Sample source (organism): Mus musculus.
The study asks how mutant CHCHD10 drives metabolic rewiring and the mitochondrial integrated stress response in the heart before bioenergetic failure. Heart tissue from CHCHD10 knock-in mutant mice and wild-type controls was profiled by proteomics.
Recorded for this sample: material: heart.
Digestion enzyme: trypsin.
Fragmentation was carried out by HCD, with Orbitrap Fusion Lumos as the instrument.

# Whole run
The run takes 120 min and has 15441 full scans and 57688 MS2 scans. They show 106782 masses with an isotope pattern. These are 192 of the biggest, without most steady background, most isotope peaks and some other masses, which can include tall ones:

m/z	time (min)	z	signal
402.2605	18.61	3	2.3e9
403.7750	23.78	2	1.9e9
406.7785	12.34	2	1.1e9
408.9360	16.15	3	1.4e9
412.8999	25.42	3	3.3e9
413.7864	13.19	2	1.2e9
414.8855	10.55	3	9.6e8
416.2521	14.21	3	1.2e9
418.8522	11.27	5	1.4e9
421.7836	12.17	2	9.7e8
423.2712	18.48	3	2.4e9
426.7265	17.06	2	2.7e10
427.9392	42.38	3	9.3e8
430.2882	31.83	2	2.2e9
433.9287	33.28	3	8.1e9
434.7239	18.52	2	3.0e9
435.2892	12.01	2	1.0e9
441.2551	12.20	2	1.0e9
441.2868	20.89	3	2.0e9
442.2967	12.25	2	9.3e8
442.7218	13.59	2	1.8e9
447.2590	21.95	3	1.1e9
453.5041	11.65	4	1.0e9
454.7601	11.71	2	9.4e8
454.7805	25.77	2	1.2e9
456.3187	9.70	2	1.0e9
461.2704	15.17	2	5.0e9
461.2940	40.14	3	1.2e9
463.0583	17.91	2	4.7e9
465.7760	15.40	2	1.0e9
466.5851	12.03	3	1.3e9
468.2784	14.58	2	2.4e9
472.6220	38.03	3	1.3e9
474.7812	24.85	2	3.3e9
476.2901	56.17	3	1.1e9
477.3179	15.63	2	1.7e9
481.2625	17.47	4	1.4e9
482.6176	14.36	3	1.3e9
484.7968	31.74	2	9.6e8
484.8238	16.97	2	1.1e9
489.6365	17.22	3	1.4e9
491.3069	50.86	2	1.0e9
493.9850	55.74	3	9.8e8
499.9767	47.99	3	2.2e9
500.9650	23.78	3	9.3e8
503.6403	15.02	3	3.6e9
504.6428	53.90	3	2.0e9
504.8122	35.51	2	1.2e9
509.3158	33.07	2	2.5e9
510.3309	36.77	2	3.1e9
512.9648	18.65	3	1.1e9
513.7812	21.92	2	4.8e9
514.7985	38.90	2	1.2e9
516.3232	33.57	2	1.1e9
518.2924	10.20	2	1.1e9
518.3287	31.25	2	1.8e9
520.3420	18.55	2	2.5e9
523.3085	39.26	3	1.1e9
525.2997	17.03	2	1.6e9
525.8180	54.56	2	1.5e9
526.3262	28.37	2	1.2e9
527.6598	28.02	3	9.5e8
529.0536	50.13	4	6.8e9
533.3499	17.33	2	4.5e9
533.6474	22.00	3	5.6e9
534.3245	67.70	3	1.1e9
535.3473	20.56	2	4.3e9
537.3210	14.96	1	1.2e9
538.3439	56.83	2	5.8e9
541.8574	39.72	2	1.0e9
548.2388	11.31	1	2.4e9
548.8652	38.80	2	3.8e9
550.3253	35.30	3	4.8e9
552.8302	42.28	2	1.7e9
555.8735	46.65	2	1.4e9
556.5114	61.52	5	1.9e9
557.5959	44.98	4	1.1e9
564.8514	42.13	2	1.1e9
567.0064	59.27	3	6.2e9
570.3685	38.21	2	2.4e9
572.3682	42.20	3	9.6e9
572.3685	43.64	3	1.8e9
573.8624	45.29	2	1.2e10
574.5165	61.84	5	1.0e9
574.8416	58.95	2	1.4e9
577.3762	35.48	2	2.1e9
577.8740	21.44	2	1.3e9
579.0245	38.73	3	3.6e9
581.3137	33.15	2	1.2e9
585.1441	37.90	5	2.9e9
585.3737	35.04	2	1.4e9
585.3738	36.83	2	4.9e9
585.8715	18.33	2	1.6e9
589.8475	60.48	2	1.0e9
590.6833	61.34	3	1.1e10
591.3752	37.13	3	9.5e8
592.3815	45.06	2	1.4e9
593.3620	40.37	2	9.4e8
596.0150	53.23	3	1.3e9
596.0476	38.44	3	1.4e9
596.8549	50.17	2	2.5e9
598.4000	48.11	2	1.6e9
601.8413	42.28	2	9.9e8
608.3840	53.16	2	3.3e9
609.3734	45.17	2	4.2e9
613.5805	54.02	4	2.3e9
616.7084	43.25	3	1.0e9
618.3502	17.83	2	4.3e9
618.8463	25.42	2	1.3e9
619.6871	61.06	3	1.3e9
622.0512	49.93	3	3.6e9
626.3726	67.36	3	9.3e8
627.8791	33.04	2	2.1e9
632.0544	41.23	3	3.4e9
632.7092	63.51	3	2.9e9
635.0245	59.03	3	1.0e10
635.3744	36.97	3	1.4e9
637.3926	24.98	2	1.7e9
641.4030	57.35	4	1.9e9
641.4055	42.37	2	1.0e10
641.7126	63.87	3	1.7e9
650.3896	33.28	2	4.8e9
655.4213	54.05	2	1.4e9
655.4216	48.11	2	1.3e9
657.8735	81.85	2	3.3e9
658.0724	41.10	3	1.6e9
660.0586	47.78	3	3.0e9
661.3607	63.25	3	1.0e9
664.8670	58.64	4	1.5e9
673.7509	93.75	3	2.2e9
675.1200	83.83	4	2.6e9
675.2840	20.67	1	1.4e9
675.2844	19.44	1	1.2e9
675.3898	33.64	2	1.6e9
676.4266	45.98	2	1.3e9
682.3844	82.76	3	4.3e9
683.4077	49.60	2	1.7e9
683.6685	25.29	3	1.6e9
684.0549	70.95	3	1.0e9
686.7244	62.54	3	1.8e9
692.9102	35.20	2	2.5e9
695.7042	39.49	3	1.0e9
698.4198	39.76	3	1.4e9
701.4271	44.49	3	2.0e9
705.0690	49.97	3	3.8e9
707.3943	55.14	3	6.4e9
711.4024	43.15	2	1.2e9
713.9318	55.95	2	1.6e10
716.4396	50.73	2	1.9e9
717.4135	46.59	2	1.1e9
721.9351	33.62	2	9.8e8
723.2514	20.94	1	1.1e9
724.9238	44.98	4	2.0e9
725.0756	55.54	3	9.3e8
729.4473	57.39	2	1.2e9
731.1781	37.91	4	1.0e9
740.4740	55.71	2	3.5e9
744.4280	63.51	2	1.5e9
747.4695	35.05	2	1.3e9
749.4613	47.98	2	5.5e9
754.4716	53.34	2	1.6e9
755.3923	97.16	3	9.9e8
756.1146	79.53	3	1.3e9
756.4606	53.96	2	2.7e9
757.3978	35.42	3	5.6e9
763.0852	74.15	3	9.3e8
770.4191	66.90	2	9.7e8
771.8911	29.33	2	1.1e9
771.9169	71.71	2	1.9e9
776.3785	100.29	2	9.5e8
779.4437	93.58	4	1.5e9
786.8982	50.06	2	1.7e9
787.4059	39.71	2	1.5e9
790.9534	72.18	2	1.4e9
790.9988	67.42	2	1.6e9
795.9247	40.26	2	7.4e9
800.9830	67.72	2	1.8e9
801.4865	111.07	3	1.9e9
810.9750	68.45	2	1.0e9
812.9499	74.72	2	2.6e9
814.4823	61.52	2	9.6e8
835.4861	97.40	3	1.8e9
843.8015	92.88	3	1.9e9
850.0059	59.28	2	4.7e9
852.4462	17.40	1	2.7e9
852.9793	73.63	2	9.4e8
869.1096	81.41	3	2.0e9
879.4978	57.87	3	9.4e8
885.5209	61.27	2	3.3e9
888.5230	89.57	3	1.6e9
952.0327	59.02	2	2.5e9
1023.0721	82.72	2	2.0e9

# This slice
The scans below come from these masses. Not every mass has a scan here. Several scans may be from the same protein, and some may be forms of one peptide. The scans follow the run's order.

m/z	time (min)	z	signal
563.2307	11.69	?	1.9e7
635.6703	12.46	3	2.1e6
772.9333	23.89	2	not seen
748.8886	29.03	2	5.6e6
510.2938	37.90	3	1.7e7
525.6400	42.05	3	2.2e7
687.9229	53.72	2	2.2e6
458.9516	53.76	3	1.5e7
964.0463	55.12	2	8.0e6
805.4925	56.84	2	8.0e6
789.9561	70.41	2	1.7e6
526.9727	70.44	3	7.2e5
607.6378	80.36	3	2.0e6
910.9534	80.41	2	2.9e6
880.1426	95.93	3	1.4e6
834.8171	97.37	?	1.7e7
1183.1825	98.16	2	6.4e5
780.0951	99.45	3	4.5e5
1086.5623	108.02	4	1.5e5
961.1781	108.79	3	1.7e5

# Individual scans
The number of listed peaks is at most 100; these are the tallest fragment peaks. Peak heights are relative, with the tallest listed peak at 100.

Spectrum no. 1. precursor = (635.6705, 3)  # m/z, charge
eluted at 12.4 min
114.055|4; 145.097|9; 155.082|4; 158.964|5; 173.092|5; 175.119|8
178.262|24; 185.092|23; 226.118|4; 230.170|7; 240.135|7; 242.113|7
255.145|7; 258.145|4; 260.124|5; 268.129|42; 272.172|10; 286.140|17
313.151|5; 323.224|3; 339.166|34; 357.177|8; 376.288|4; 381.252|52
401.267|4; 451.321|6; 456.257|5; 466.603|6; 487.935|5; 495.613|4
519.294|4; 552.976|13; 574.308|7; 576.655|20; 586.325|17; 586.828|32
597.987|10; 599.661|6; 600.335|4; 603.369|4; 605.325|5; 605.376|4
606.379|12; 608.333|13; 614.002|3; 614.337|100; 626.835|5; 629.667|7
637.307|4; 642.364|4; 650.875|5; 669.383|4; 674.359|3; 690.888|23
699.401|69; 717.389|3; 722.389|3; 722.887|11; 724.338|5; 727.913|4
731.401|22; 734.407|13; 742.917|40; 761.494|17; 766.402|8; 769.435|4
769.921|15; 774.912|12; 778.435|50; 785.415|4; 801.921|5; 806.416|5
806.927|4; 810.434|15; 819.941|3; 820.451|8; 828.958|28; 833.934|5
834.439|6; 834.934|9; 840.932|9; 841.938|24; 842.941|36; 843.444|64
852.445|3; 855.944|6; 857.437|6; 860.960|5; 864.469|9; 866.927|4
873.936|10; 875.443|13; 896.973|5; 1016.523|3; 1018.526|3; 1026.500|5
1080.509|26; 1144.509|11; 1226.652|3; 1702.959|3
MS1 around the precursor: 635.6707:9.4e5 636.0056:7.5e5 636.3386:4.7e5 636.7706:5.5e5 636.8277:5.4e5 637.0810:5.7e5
Candidates, best first: {"(ac)-AATASPGAGRM(ox)DGK(tmtpro)PR": "98%"}
Protein: Mitochondrial 2-oxoglutarate/malate carrier protein (Slc25a11, Q9CR62)
What each peak is:
b1 114.055
y1 175.119
b2 185.092
int(PGA) 226.118
int(SPG) 242.113
y2-NH3 255.145
a3 258.145
int(TAS) 260.124
b3-H2O 268.129
y2 272.172
b3 286.140
int(ASPG) 313.151
b4-H2O 339.166
b4 357.177
y4++ 381.252
y14+++ 574.308
y15+++ 597.987
prec-CH4SO+++ 614.337
prec-H2O+++ 629.667
y10-NH3++ 674.359
y11-CH4SO++ 699.401
y11-H2O++ 722.389
y11-NH3++ 722.887
y11++ 731.401
y12-CH4SO++ 742.917
y4 761.494
y12-NH3++ 766.402
y12++ 774.912
y13-CH4SO++ 778.435
y13-NH3++ 801.921
y13++ 810.434
y14-CH4SO++ 828.958
y14-NH3++ 852.445
b15-NH3++ 857.437
y14++ 860.960
b12-CH4SO 1080.509
b12 1144.509

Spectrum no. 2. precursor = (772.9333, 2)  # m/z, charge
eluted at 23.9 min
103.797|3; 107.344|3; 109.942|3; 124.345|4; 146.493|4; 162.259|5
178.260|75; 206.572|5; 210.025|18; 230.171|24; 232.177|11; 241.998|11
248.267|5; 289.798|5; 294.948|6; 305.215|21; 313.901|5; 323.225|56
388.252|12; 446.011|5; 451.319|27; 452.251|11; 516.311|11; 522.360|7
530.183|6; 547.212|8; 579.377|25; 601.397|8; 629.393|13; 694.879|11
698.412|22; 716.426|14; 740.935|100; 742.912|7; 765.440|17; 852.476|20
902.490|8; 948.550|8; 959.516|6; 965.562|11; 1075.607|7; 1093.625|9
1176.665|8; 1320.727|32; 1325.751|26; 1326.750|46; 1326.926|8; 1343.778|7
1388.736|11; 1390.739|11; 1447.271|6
Candidates, best first: {"(tmtpro)-M(ox)QLSGEGAK(tmtpro)": "99%"}
Protein: Mitochondrial 2-oxoglutarate/malate carrier protein (Slc25a11, Q9CR62)
What each peak is:
whole tag 305.215
y1 451.319
b1 452.251
b2-CH4SO 516.311
y2 522.360
y3 579.377
b3-CH4SO 629.393
b4-CH4SO 716.426
prec-CH4SO++ 740.935
y5 765.440
y6 852.476
b6-CH4SO 902.490
y7-NH3 948.550
b7-CH4SO 959.516
y7 965.562
y8-H2O 1075.607
y8 1093.625

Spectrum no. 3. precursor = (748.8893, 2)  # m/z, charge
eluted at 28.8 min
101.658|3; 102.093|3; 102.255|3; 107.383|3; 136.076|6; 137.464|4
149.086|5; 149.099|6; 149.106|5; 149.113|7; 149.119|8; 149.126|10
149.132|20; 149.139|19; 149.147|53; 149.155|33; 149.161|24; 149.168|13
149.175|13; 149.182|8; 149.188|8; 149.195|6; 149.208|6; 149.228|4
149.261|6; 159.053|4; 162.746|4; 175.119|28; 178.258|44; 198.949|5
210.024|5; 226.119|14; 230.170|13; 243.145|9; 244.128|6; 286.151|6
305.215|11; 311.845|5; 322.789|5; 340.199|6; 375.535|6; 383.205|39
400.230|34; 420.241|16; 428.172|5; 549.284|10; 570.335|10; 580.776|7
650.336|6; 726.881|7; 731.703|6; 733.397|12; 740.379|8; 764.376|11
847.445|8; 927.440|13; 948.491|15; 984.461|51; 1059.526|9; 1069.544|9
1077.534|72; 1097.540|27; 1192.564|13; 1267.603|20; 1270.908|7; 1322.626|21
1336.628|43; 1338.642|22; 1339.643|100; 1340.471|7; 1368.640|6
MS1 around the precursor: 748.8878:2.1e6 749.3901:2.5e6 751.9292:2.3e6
Candidates, best first: {"(tmtpro)-DETNYGIPQR": "99%"}
Protein: Small ribosomal subunit protein RACK1 (Rack1, P68040)
What each peak is:
imm. Y 136.076
y1 175.119
y2-NH3 286.151
whole tag 305.215
y3-NH3 383.205
y3 400.230
b1 420.241
b2 549.284
y5 570.335
b3 650.336
y6 733.397
prec-NH3++ 740.379
b4 764.376
y7 847.445
b5 927.440
y8 948.491
b6 984.461
y9-H2O 1059.526
a7 1069.544
y9 1077.534
b7 1097.540

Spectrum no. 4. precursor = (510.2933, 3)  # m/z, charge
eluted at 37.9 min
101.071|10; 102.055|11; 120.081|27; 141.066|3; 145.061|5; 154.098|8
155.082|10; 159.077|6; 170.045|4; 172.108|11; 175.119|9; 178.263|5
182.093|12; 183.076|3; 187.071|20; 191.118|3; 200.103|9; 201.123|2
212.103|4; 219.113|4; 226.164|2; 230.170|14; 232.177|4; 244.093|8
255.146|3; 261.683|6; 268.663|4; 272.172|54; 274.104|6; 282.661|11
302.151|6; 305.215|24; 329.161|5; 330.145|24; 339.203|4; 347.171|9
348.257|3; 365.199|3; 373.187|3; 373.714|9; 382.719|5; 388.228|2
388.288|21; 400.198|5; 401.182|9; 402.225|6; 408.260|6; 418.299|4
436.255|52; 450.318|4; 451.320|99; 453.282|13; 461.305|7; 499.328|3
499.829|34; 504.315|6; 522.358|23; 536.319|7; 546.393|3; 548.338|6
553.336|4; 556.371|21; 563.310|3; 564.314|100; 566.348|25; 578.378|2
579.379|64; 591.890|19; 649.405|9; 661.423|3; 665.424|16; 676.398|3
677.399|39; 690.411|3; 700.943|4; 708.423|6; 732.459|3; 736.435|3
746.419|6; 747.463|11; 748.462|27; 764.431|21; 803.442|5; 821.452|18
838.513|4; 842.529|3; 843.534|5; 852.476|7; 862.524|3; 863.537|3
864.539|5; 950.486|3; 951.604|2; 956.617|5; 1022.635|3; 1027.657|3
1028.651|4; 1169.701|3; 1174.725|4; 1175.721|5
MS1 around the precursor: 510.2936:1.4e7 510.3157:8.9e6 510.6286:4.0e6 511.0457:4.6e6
Against scan 2, this peptide measures about 15.99 Da lighter. Shared peaks include that scan's y1, y2, y3 and y6. Moved by the same mass: that scan's b1 to 436.255.
Candidates, best first: {"(tmtpro)-MQLSGEGAK(tmtpro)": "99%"}
Protein: Mitochondrial 2-oxoglutarate/malate carrier protein (Slc25a11, Q9CR62)
What each peak is:
imm. Q 101.071
imm. E 102.055
int(SG) 145.061
int(GE-CO) 159.077
int(GE) 187.071
int(LS) 201.123
y1++ 226.164
int(GEG) 244.093
y2++ 261.683
int(SGE) 274.104
whole tag 305.215
a1 408.260
b1 436.255
y1 451.320
y2 522.358
a2 536.319
b2 564.314
y3 579.379
a3 649.405
b3 677.399
y4-H2O 690.411
y4 708.423
a4 736.435
b4-H2O 746.419
b4 764.431
b5-H2O 803.442
b5 821.452
y6 852.476
b6 950.486

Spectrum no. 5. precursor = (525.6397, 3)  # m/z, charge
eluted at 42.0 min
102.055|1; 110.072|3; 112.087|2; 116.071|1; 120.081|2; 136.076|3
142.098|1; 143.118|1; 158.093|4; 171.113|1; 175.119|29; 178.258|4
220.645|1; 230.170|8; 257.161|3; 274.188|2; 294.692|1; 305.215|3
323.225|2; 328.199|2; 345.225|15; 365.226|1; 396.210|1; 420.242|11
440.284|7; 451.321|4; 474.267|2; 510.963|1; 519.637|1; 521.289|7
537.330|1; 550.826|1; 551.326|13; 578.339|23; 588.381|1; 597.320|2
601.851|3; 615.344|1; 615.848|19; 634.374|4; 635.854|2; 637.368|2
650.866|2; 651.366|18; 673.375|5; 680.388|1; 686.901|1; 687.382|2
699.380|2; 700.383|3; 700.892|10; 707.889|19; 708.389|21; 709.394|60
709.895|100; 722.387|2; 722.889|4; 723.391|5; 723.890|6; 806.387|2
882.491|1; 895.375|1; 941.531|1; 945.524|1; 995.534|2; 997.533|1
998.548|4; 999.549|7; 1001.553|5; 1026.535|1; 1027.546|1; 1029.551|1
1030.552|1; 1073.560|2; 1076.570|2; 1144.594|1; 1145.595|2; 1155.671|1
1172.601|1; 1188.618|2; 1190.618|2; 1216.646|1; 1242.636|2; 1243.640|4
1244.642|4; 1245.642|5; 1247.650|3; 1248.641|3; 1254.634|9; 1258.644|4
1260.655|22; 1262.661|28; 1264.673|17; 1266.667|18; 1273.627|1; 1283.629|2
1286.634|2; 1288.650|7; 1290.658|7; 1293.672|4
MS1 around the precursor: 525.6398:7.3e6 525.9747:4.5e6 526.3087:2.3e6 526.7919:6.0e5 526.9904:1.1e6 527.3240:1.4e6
Candidates, best first: {"(tmtpro)-DLTPALVSAEVR": "80%", "(tmtpro)-DLTPALVSEAVR": "10%"}
Protein: Uncharacterized protein (Gm9891, Q8CDT1), if the peptide is right
What each peak is, assuming the first:
imm. E 102.055
imm. R-NH3 112.087
y1-NH3 158.093
y1 175.119
y2-NH3 257.161
y2 274.188
whole tag 305.215
b1 420.242
y4 474.267
prec-H2O+++ 519.637
y11++ 578.339
b3 634.374
y11 1155.671

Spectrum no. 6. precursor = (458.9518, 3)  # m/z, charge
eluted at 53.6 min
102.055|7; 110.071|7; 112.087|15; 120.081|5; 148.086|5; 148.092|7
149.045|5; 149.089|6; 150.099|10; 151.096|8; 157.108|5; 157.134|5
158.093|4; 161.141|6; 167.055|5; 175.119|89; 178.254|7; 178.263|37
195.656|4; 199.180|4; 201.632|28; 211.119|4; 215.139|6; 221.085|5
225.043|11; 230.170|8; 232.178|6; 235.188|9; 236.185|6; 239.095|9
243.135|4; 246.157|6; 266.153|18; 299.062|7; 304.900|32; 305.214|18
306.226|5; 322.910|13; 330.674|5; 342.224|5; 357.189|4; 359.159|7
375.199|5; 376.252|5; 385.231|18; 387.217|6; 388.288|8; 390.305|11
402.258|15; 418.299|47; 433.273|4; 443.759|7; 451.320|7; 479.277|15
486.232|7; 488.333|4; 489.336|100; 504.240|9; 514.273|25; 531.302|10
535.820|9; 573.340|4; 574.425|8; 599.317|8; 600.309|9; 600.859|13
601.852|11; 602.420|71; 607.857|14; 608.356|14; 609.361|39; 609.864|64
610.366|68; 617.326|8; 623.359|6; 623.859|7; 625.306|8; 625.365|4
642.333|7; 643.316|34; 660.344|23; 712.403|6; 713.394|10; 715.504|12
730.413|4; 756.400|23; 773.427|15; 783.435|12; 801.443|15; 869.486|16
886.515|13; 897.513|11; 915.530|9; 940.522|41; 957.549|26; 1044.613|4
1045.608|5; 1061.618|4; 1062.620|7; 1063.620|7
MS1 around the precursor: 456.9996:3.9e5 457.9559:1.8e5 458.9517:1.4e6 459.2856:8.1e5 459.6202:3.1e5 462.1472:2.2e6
Candidates, best first: {"(tmtpro)-IALLEEARR": "99%"}
Protein: Ezrin (Ezr, P26040)
What each peak is:
imm. E 102.055
imm. R-NH3 112.087
y1-H2O 157.108
y1-NH3 158.093
y1 175.119
y3++ 201.632
int(LE-CO) 215.139
int(LE) 243.135
y4++ 266.153
whole tag 305.214
y5++ 330.674
int(EAR) 357.189
y3-NH3 385.231
y6++ 387.217
a1 390.305
y3 402.258
b1 418.299
y7++ 443.759
y8++ 479.277
int(EEAR) 486.232
b2 489.336
y4-NH3 514.273
y4 531.302
a3 574.425
b3 602.420
y5-H2O 642.333
y5-NH3 643.316
y5 660.344
b4 715.504
y6-NH3 756.400
y6 773.427
y7-NH3 869.486
y7 886.515
y8-NH3 940.522
y8 957.549

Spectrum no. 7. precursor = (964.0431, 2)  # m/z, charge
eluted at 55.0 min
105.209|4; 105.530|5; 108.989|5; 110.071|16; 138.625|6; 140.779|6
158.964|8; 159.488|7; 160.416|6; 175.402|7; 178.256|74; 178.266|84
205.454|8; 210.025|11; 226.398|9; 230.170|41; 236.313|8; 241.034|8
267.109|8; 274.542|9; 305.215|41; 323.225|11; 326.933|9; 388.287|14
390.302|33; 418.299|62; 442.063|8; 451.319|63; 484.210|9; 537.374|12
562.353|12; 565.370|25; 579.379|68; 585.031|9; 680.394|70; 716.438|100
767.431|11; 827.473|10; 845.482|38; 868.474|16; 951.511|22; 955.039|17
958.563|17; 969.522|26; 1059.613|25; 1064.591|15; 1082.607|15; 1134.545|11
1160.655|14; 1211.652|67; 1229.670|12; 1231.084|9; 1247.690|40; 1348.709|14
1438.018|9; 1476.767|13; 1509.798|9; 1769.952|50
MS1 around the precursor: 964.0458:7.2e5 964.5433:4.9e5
Candidates, best first: {"(tmtpro)-LFDSTTLEHQK(tmtpro)": "99%"}
Protein: Eukaryotic translation initiation factor 3 subunit I (Eif3i, Q9QZD9)
What each peak is:
imm. H 110.071
int(EH) 267.109
whole tag 305.215
a1 390.302
b1 418.299
y1 451.319
a2 537.374
y2-NH3 562.353
b2 565.370
y2 579.379
b3 680.394
y3 716.438
b4 767.431
y4-H2O 827.473
y4 845.482
b5 868.474
b6-H2O 951.511
prec-H2O++ 955.039
y5 958.563
b6 969.522
y6 1059.613
b7-H2O 1064.591
b7 1082.607
y7 1160.655
b8 1211.652
y8 1247.690
b9 1348.709
b10 1476.767
y10 1509.798

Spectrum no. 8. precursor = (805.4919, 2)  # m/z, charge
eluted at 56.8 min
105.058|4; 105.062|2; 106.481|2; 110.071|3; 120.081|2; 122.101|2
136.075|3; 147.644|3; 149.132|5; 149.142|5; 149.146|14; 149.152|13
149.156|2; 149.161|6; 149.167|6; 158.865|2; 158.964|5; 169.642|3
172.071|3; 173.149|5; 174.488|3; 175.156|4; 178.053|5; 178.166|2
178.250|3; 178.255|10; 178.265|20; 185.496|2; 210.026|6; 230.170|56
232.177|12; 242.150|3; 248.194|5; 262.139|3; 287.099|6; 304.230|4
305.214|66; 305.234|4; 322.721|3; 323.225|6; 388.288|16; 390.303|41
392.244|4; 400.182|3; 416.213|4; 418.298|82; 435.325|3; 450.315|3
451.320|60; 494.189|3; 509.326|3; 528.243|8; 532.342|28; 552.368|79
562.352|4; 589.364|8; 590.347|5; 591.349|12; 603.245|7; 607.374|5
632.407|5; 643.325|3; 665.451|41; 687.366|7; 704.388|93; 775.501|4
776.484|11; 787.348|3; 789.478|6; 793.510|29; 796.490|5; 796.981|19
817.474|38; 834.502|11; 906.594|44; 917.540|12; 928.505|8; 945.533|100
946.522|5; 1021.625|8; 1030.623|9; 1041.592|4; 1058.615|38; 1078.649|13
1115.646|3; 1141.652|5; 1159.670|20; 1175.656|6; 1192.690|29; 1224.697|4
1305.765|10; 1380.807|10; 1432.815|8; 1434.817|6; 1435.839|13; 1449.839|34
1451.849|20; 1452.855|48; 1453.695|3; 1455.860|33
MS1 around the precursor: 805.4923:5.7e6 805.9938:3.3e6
Candidates, best first: {"(tmtpro)-INGDLQITK(tmtpro)": "99%"}
Protein: Galectin-related protein (Lgalsl, Q8VED9)
What each peak is:
int(NG) 172.071
int(LQ) 242.150
int(NGD) 287.099
whole tag 305.214
a1 390.303
int(NGDL) 400.182
b1 418.298
y1 451.320
b2 532.342
y2 552.368
b3 589.364
y3 665.451
b4-NH3 687.366
b4 704.388
y4-H2O 775.501
y4-NH3 776.484
a5 789.478
y4 793.510
prec-H2O++ 796.490
prec-NH3++ 796.981
b5 817.474
y5 906.594
a6 917.540
b6-NH3 928.505
b6 945.533
y6 1021.625
a7 1030.623
b7-NH3 1041.592
b7 1058.615
y7 1078.649
b8-H2O 1141.652
b8 1159.670
y8-NH3 1175.656
y8 1192.690

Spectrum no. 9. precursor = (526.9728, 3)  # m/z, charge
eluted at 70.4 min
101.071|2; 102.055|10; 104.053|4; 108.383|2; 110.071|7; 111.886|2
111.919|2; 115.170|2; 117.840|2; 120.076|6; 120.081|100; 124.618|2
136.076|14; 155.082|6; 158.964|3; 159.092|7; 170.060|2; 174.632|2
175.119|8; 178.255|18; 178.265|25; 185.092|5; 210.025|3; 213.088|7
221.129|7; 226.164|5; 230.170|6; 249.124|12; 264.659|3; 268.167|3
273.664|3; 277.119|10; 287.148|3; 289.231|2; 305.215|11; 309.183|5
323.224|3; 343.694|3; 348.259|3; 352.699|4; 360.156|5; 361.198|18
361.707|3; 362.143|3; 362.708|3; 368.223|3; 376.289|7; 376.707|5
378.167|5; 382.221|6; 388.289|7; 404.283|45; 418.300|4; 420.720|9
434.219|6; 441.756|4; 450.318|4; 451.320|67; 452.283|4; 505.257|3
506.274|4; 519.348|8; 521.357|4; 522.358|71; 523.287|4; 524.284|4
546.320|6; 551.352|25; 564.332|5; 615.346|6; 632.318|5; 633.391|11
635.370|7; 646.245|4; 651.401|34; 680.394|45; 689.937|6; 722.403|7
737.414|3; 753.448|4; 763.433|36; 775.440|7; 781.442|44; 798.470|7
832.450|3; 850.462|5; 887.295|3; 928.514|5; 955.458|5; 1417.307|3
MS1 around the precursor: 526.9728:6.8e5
Candidates, best first: {"(tmtpro)-VFETFEAK(tmtpro)": "99%"}
Protein: Tyrosine 3-monooxygenase (Th, P24529)
What each peak is:
imm. E 102.055
imm. F 120.081
int(TF-CO) 221.129
y1++ 226.164
int(TF) 249.124
int(FE) 277.119
whole tag 305.215
int(FET-H2O) 360.156
a1 376.289
int(FET) 378.167
b1 404.283
y1 451.320
y6-NH3++ 506.274
y2 522.358
b2 551.352
y3-H2O 633.391
y3 651.401
b3 680.394
a4 753.448
b4-H2O 763.433
b4 781.442
y4 798.470
b5 928.514

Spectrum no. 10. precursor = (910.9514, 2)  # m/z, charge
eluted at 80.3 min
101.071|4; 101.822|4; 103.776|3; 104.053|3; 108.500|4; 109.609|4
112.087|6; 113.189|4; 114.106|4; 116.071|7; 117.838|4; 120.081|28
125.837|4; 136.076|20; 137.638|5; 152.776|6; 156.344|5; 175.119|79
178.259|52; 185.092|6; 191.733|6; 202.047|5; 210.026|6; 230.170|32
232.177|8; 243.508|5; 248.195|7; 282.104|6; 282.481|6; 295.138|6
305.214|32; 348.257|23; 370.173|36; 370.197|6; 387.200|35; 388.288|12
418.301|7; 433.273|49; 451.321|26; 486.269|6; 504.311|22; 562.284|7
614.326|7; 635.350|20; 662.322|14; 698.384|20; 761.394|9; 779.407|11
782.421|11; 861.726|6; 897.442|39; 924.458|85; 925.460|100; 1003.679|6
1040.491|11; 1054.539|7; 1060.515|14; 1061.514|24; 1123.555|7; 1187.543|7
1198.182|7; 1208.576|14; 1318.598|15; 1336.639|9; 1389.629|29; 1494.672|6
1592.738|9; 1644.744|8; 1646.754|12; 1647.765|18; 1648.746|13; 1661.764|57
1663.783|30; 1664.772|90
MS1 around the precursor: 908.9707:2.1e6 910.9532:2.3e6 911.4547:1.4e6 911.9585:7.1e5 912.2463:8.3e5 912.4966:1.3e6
Candidates, best first: {"(tmtpro)-QAMFDYFQVPDR": "99%"}
Protein: N-acetyl-D-glucosamine kinase (Nagk, Q9QZ08)
What each peak is:
imm. Q 101.071
imm. M 104.053
imm. R-NH3 112.087
imm. F 120.081
imm. Y 136.076
y1 175.119
whole tag 305.214
y3-NH3 370.173
y3 387.200
b1 433.273
y4 486.269
b2 504.311
y5 614.326
b3 635.350
y6 761.394
b4 782.421
b5 897.442
y7 924.458
y7 M+1 925.460
b6 1060.515

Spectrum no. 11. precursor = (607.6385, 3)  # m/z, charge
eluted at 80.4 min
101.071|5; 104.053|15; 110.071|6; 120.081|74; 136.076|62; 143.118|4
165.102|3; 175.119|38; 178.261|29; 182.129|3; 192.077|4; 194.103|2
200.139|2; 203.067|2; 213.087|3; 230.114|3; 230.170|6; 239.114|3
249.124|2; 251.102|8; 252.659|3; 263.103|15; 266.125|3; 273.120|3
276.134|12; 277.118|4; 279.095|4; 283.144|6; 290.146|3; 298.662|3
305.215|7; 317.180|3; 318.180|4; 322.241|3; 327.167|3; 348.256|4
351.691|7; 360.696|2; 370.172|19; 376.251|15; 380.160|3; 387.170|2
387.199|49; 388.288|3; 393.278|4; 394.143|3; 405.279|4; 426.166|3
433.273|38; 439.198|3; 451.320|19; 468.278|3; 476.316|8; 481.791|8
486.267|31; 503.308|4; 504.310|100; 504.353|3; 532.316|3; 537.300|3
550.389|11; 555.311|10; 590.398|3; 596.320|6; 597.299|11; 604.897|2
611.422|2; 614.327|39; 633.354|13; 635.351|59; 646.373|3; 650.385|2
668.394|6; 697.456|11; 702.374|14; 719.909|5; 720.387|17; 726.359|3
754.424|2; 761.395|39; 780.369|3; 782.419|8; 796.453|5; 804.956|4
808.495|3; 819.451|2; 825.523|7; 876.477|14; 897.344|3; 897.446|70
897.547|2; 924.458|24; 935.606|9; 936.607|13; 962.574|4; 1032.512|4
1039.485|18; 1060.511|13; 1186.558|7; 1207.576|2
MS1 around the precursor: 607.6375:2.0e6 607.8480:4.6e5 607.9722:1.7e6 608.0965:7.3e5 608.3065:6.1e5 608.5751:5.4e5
Same neutral mass as scan 10, at another charge and at about the same time. Recurring here: scan 10's b5, b6, y1, y3, y4, y5, y6 and y7.
Candidates, best first: {"(tmtpro)-QAMFDYFQVPDR": "99%"}
Protein: N-acetyl-D-glucosamine kinase (Nagk, Q9QZ08)
What each peak is:
imm. Q 101.071
imm. M 104.053
imm. F 120.081
imm. Y 136.076
y1 175.119
y3++ 194.103
int(PD) 213.087
int(FD) 263.103
y2-NH3 273.120
int(FQ) 276.134
y2 290.146
y5-H2O++ 298.662
whole tag 305.215
y3-NH3 370.172
y3 387.199
int(MFD) 394.143
a1 405.279
int(FDY) 426.166
b1 433.273
int(YFQ) 439.198
a2 476.316
y4 486.267
b2 504.310
y5-H2O 596.320
y5-NH3 597.299
y5 614.327
b3 635.351
a4 754.424
y6 761.395
b4 782.419
b5 897.446
y7 924.458
a6 1032.512
y8 1039.485
b6 1060.511
y9 1186.558
b7 1207.576

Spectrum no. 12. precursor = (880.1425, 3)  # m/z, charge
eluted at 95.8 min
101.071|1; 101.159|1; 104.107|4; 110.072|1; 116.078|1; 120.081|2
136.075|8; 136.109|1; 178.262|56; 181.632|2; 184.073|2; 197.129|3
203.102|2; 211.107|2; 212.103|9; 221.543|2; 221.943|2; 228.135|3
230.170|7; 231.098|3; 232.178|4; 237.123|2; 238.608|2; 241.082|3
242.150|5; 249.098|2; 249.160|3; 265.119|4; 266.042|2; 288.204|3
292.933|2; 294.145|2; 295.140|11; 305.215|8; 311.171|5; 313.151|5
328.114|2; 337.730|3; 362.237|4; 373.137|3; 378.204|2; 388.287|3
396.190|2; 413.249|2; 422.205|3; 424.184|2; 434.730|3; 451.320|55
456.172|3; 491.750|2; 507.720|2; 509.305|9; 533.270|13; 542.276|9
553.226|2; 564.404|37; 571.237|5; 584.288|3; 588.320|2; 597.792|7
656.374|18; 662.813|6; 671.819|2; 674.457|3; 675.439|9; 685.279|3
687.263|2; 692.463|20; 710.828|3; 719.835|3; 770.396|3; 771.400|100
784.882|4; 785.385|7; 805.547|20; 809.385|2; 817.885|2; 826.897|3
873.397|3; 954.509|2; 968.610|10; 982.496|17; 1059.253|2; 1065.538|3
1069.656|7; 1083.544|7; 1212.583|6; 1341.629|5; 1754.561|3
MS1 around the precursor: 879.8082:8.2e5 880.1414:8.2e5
Candidates, best first: {"(tmtpro)-GFFDPNTEENLTYLQLK(tmtpro) with an M+1 precursor": "90%"}
Protein: Desmoplakin (Dsp, E9Q557)
What each peak is:
imm. Q 101.071
imm. F 120.081
imm. Y 136.075
int(TE-CO) 203.102
int(PN) 212.103
int(NL) 228.135
int(TE) 231.098
int(TY-CO) 237.123
int(LQ) 242.150
int(TY) 265.119
int(PNT-H2O) 295.140
whole tag 305.215
int(PNT) 313.151
b1 362.237
int(EEN) 373.137
int(LTY) 378.204
y1 451.320
b2 509.305
y2 564.404
int(PNTEE) 571.237
b3 656.374
y3-H2O 674.457
y3-NH3 675.439
int(PNTEEN) 685.279
y3 692.463
b4 771.400
y4 805.547
y5 968.610
b6 982.496
b7-H2O 1065.538
y6 1069.656
b7 1083.544
b8 1212.583
b9 1341.629

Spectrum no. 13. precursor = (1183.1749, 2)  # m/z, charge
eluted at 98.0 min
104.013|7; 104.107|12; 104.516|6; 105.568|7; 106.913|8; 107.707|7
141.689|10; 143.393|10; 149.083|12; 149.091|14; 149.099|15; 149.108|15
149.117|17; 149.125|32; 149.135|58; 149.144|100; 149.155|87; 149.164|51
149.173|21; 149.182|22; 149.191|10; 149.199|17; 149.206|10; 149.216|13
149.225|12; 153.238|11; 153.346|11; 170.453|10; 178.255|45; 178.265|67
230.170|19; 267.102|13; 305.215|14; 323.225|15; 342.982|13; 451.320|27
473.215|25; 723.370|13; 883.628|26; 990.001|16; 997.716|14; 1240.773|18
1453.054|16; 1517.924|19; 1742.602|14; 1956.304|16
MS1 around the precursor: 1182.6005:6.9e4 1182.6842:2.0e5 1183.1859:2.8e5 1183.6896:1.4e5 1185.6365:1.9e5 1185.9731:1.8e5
Candidates, best first: no reliable match

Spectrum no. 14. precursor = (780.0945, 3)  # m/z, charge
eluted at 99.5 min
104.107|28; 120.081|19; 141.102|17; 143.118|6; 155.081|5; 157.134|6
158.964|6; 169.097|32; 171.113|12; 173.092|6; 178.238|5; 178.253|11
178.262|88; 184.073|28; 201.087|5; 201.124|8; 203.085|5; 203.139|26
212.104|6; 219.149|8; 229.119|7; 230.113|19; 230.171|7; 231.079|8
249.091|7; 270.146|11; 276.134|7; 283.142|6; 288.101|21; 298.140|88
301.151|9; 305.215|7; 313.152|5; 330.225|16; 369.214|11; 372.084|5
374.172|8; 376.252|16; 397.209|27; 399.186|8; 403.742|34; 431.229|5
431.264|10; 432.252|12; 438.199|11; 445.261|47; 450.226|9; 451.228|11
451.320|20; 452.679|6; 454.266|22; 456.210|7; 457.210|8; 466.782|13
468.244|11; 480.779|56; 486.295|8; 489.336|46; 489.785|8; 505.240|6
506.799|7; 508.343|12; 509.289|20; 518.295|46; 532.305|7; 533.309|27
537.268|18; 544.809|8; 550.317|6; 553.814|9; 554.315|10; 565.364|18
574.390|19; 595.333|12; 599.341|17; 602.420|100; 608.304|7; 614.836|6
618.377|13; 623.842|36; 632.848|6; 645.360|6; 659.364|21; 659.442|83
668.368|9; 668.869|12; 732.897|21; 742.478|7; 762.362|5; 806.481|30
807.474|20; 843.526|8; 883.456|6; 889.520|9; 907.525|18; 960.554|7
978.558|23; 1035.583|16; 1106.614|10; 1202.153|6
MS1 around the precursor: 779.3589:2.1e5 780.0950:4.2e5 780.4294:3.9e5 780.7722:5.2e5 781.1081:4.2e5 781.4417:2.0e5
Candidates, best first: {"(tmtpro)-ALIGM(ox)TAGATGAFVGTPAEVAL": "99%"}
Protein: Mitochondrial 2-oxoglutarate/malate carrier protein (Slc25a11, Q9CR62)
What each peak is:
imm. F 120.081
y2 203.139
int(TAG-H2O) 212.104
int(TAG) 230.113
int(TPA) 270.146
int(GAF) 276.134
int(PAE) 298.140
int(TAGA) 301.151
whole tag 305.215
b1 376.252
int(PAEV) 397.209
int(TPAE) 399.186
int(PAEVA) 468.244
b2 489.336
y6 599.341
b3 602.420
b4 659.442
b5-CH4SO 742.478
b5 806.481
b6-CH4SO 843.526
b6-H2O 889.520
b6 907.525
b7-H2O 960.554
b7 978.558
b8 1035.583
b9 1106.614

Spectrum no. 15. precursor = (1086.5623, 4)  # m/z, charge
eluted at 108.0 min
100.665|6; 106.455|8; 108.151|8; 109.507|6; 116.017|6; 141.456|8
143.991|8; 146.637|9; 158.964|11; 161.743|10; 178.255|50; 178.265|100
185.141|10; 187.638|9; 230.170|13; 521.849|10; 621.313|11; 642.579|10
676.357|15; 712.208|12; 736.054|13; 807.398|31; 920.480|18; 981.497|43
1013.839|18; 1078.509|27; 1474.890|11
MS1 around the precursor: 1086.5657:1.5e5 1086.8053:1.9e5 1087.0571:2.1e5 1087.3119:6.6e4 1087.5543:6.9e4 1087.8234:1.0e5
Candidates, best first: {"(tmtpro)-DGQAMLWDLNEGK(tmtpro)HLYTLDGGDIINALC(cam)FSPNR with an M+1 precursor": "55%"}
Protein: Small ribosomal subunit protein RACK1 (Rack1, P68040), if the peptide is right
What each peak is:
b4 676.357
b5 807.398
b6 920.480
y32++++ 981.497
y9 1078.509

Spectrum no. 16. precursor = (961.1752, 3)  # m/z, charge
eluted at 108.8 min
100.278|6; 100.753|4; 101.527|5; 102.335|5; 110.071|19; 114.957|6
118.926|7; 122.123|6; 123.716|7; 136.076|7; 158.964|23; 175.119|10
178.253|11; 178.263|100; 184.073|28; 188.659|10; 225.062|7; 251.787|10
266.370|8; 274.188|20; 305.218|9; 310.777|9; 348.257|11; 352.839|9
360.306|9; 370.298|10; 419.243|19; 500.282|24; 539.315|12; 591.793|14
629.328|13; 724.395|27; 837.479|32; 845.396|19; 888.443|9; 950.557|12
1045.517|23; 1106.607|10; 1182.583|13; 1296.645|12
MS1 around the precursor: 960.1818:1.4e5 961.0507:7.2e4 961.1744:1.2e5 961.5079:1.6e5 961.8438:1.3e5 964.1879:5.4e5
Candidates, best first: {"(tmtpro)-AYGAGLLSSYGELLHSLSEEPEVR": "90%"}
Protein: Tyrosine 3-monooxygenase (Th, P24529)
What each peak is:
imm. H 110.071
imm. Y 136.076
y1 175.119
y2 274.188
a1 348.257
y4 500.282
b2 539.315
y10++ 591.793
y5 629.328
b5 724.395
b6 837.479
y7 845.396
b7 950.557
y9 1045.517
b9-H2O 1106.607
y10 1182.583

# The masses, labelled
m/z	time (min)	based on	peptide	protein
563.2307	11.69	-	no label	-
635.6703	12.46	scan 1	(ac)-AATASPGAGRM(ox)DGK(tmtpro)PR	Slc25a11
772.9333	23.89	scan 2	(tmtpro)-M(ox)QLSGEGAK(tmtpro)	Slc25a11
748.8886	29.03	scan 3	(tmtpro)-DETNYGIPQR	Rack1
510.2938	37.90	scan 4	(tmtpro)-MQLSGEGAK(tmtpro)	Slc25a11
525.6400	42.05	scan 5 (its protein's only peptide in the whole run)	(tmtpro)-DLTPALVSAEVR (uncertain)	Uncharacterized protein (Q8CDT1), if the peptide is right (rests on one peptide)
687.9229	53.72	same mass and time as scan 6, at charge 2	(tmtpro)-IALLEEARR	Ezr
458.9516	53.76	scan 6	(tmtpro)-IALLEEARR	Ezr
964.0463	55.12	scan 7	(tmtpro)-LFDSTTLEHQK(tmtpro)	Eif3i
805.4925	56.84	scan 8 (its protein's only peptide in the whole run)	(tmtpro)-INGDLQITK(tmtpro)	Lgalsl (rests on one peptide)
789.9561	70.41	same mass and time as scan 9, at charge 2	(tmtpro)-VFETFEAK(tmtpro)	Th
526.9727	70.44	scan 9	(tmtpro)-VFETFEAK(tmtpro)	Th
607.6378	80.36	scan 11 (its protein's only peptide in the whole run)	(tmtpro)-QAMFDYFQVPDR	Nagk (rests on one peptide)
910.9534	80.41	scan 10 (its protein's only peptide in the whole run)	(tmtpro)-QAMFDYFQVPDR	Nagk (rests on one peptide)
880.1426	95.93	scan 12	(tmtpro)-GFFDPNTEENLTYLQLK(tmtpro) with an M+1 precursor	Dsp
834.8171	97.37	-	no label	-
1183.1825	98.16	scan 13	no label	-
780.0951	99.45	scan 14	(tmtpro)-ALIGM(ox)TAGATGAFVGTPAEVAL	Slc25a11
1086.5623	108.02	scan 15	(tmtpro)-DGQAMLWDLNEGK(tmtpro)HLYTLDGGDIINALC(cam)FSPNR with an M+1 precursor (uncertain)	Rack1, if the peptide is right
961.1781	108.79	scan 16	(tmtpro)-AYGAGLLSSYGELLHSLSEEPEVR	Th

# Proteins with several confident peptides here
- Scans 1, 2, 4 and 14: 3 peptides of Mitochondrial 2-oxoglutarate/malate carrier protein (Slc25a11, Q9CR62). These scans cover residues 2-17, 49-57 and 123-144 of its 314 residues.
- Scans 9 and 16: 2 peptides of Tyrosine 3-monooxygenase (Th, P24529). These scans cover residues 103-110 and 388-411 of its 498 residues.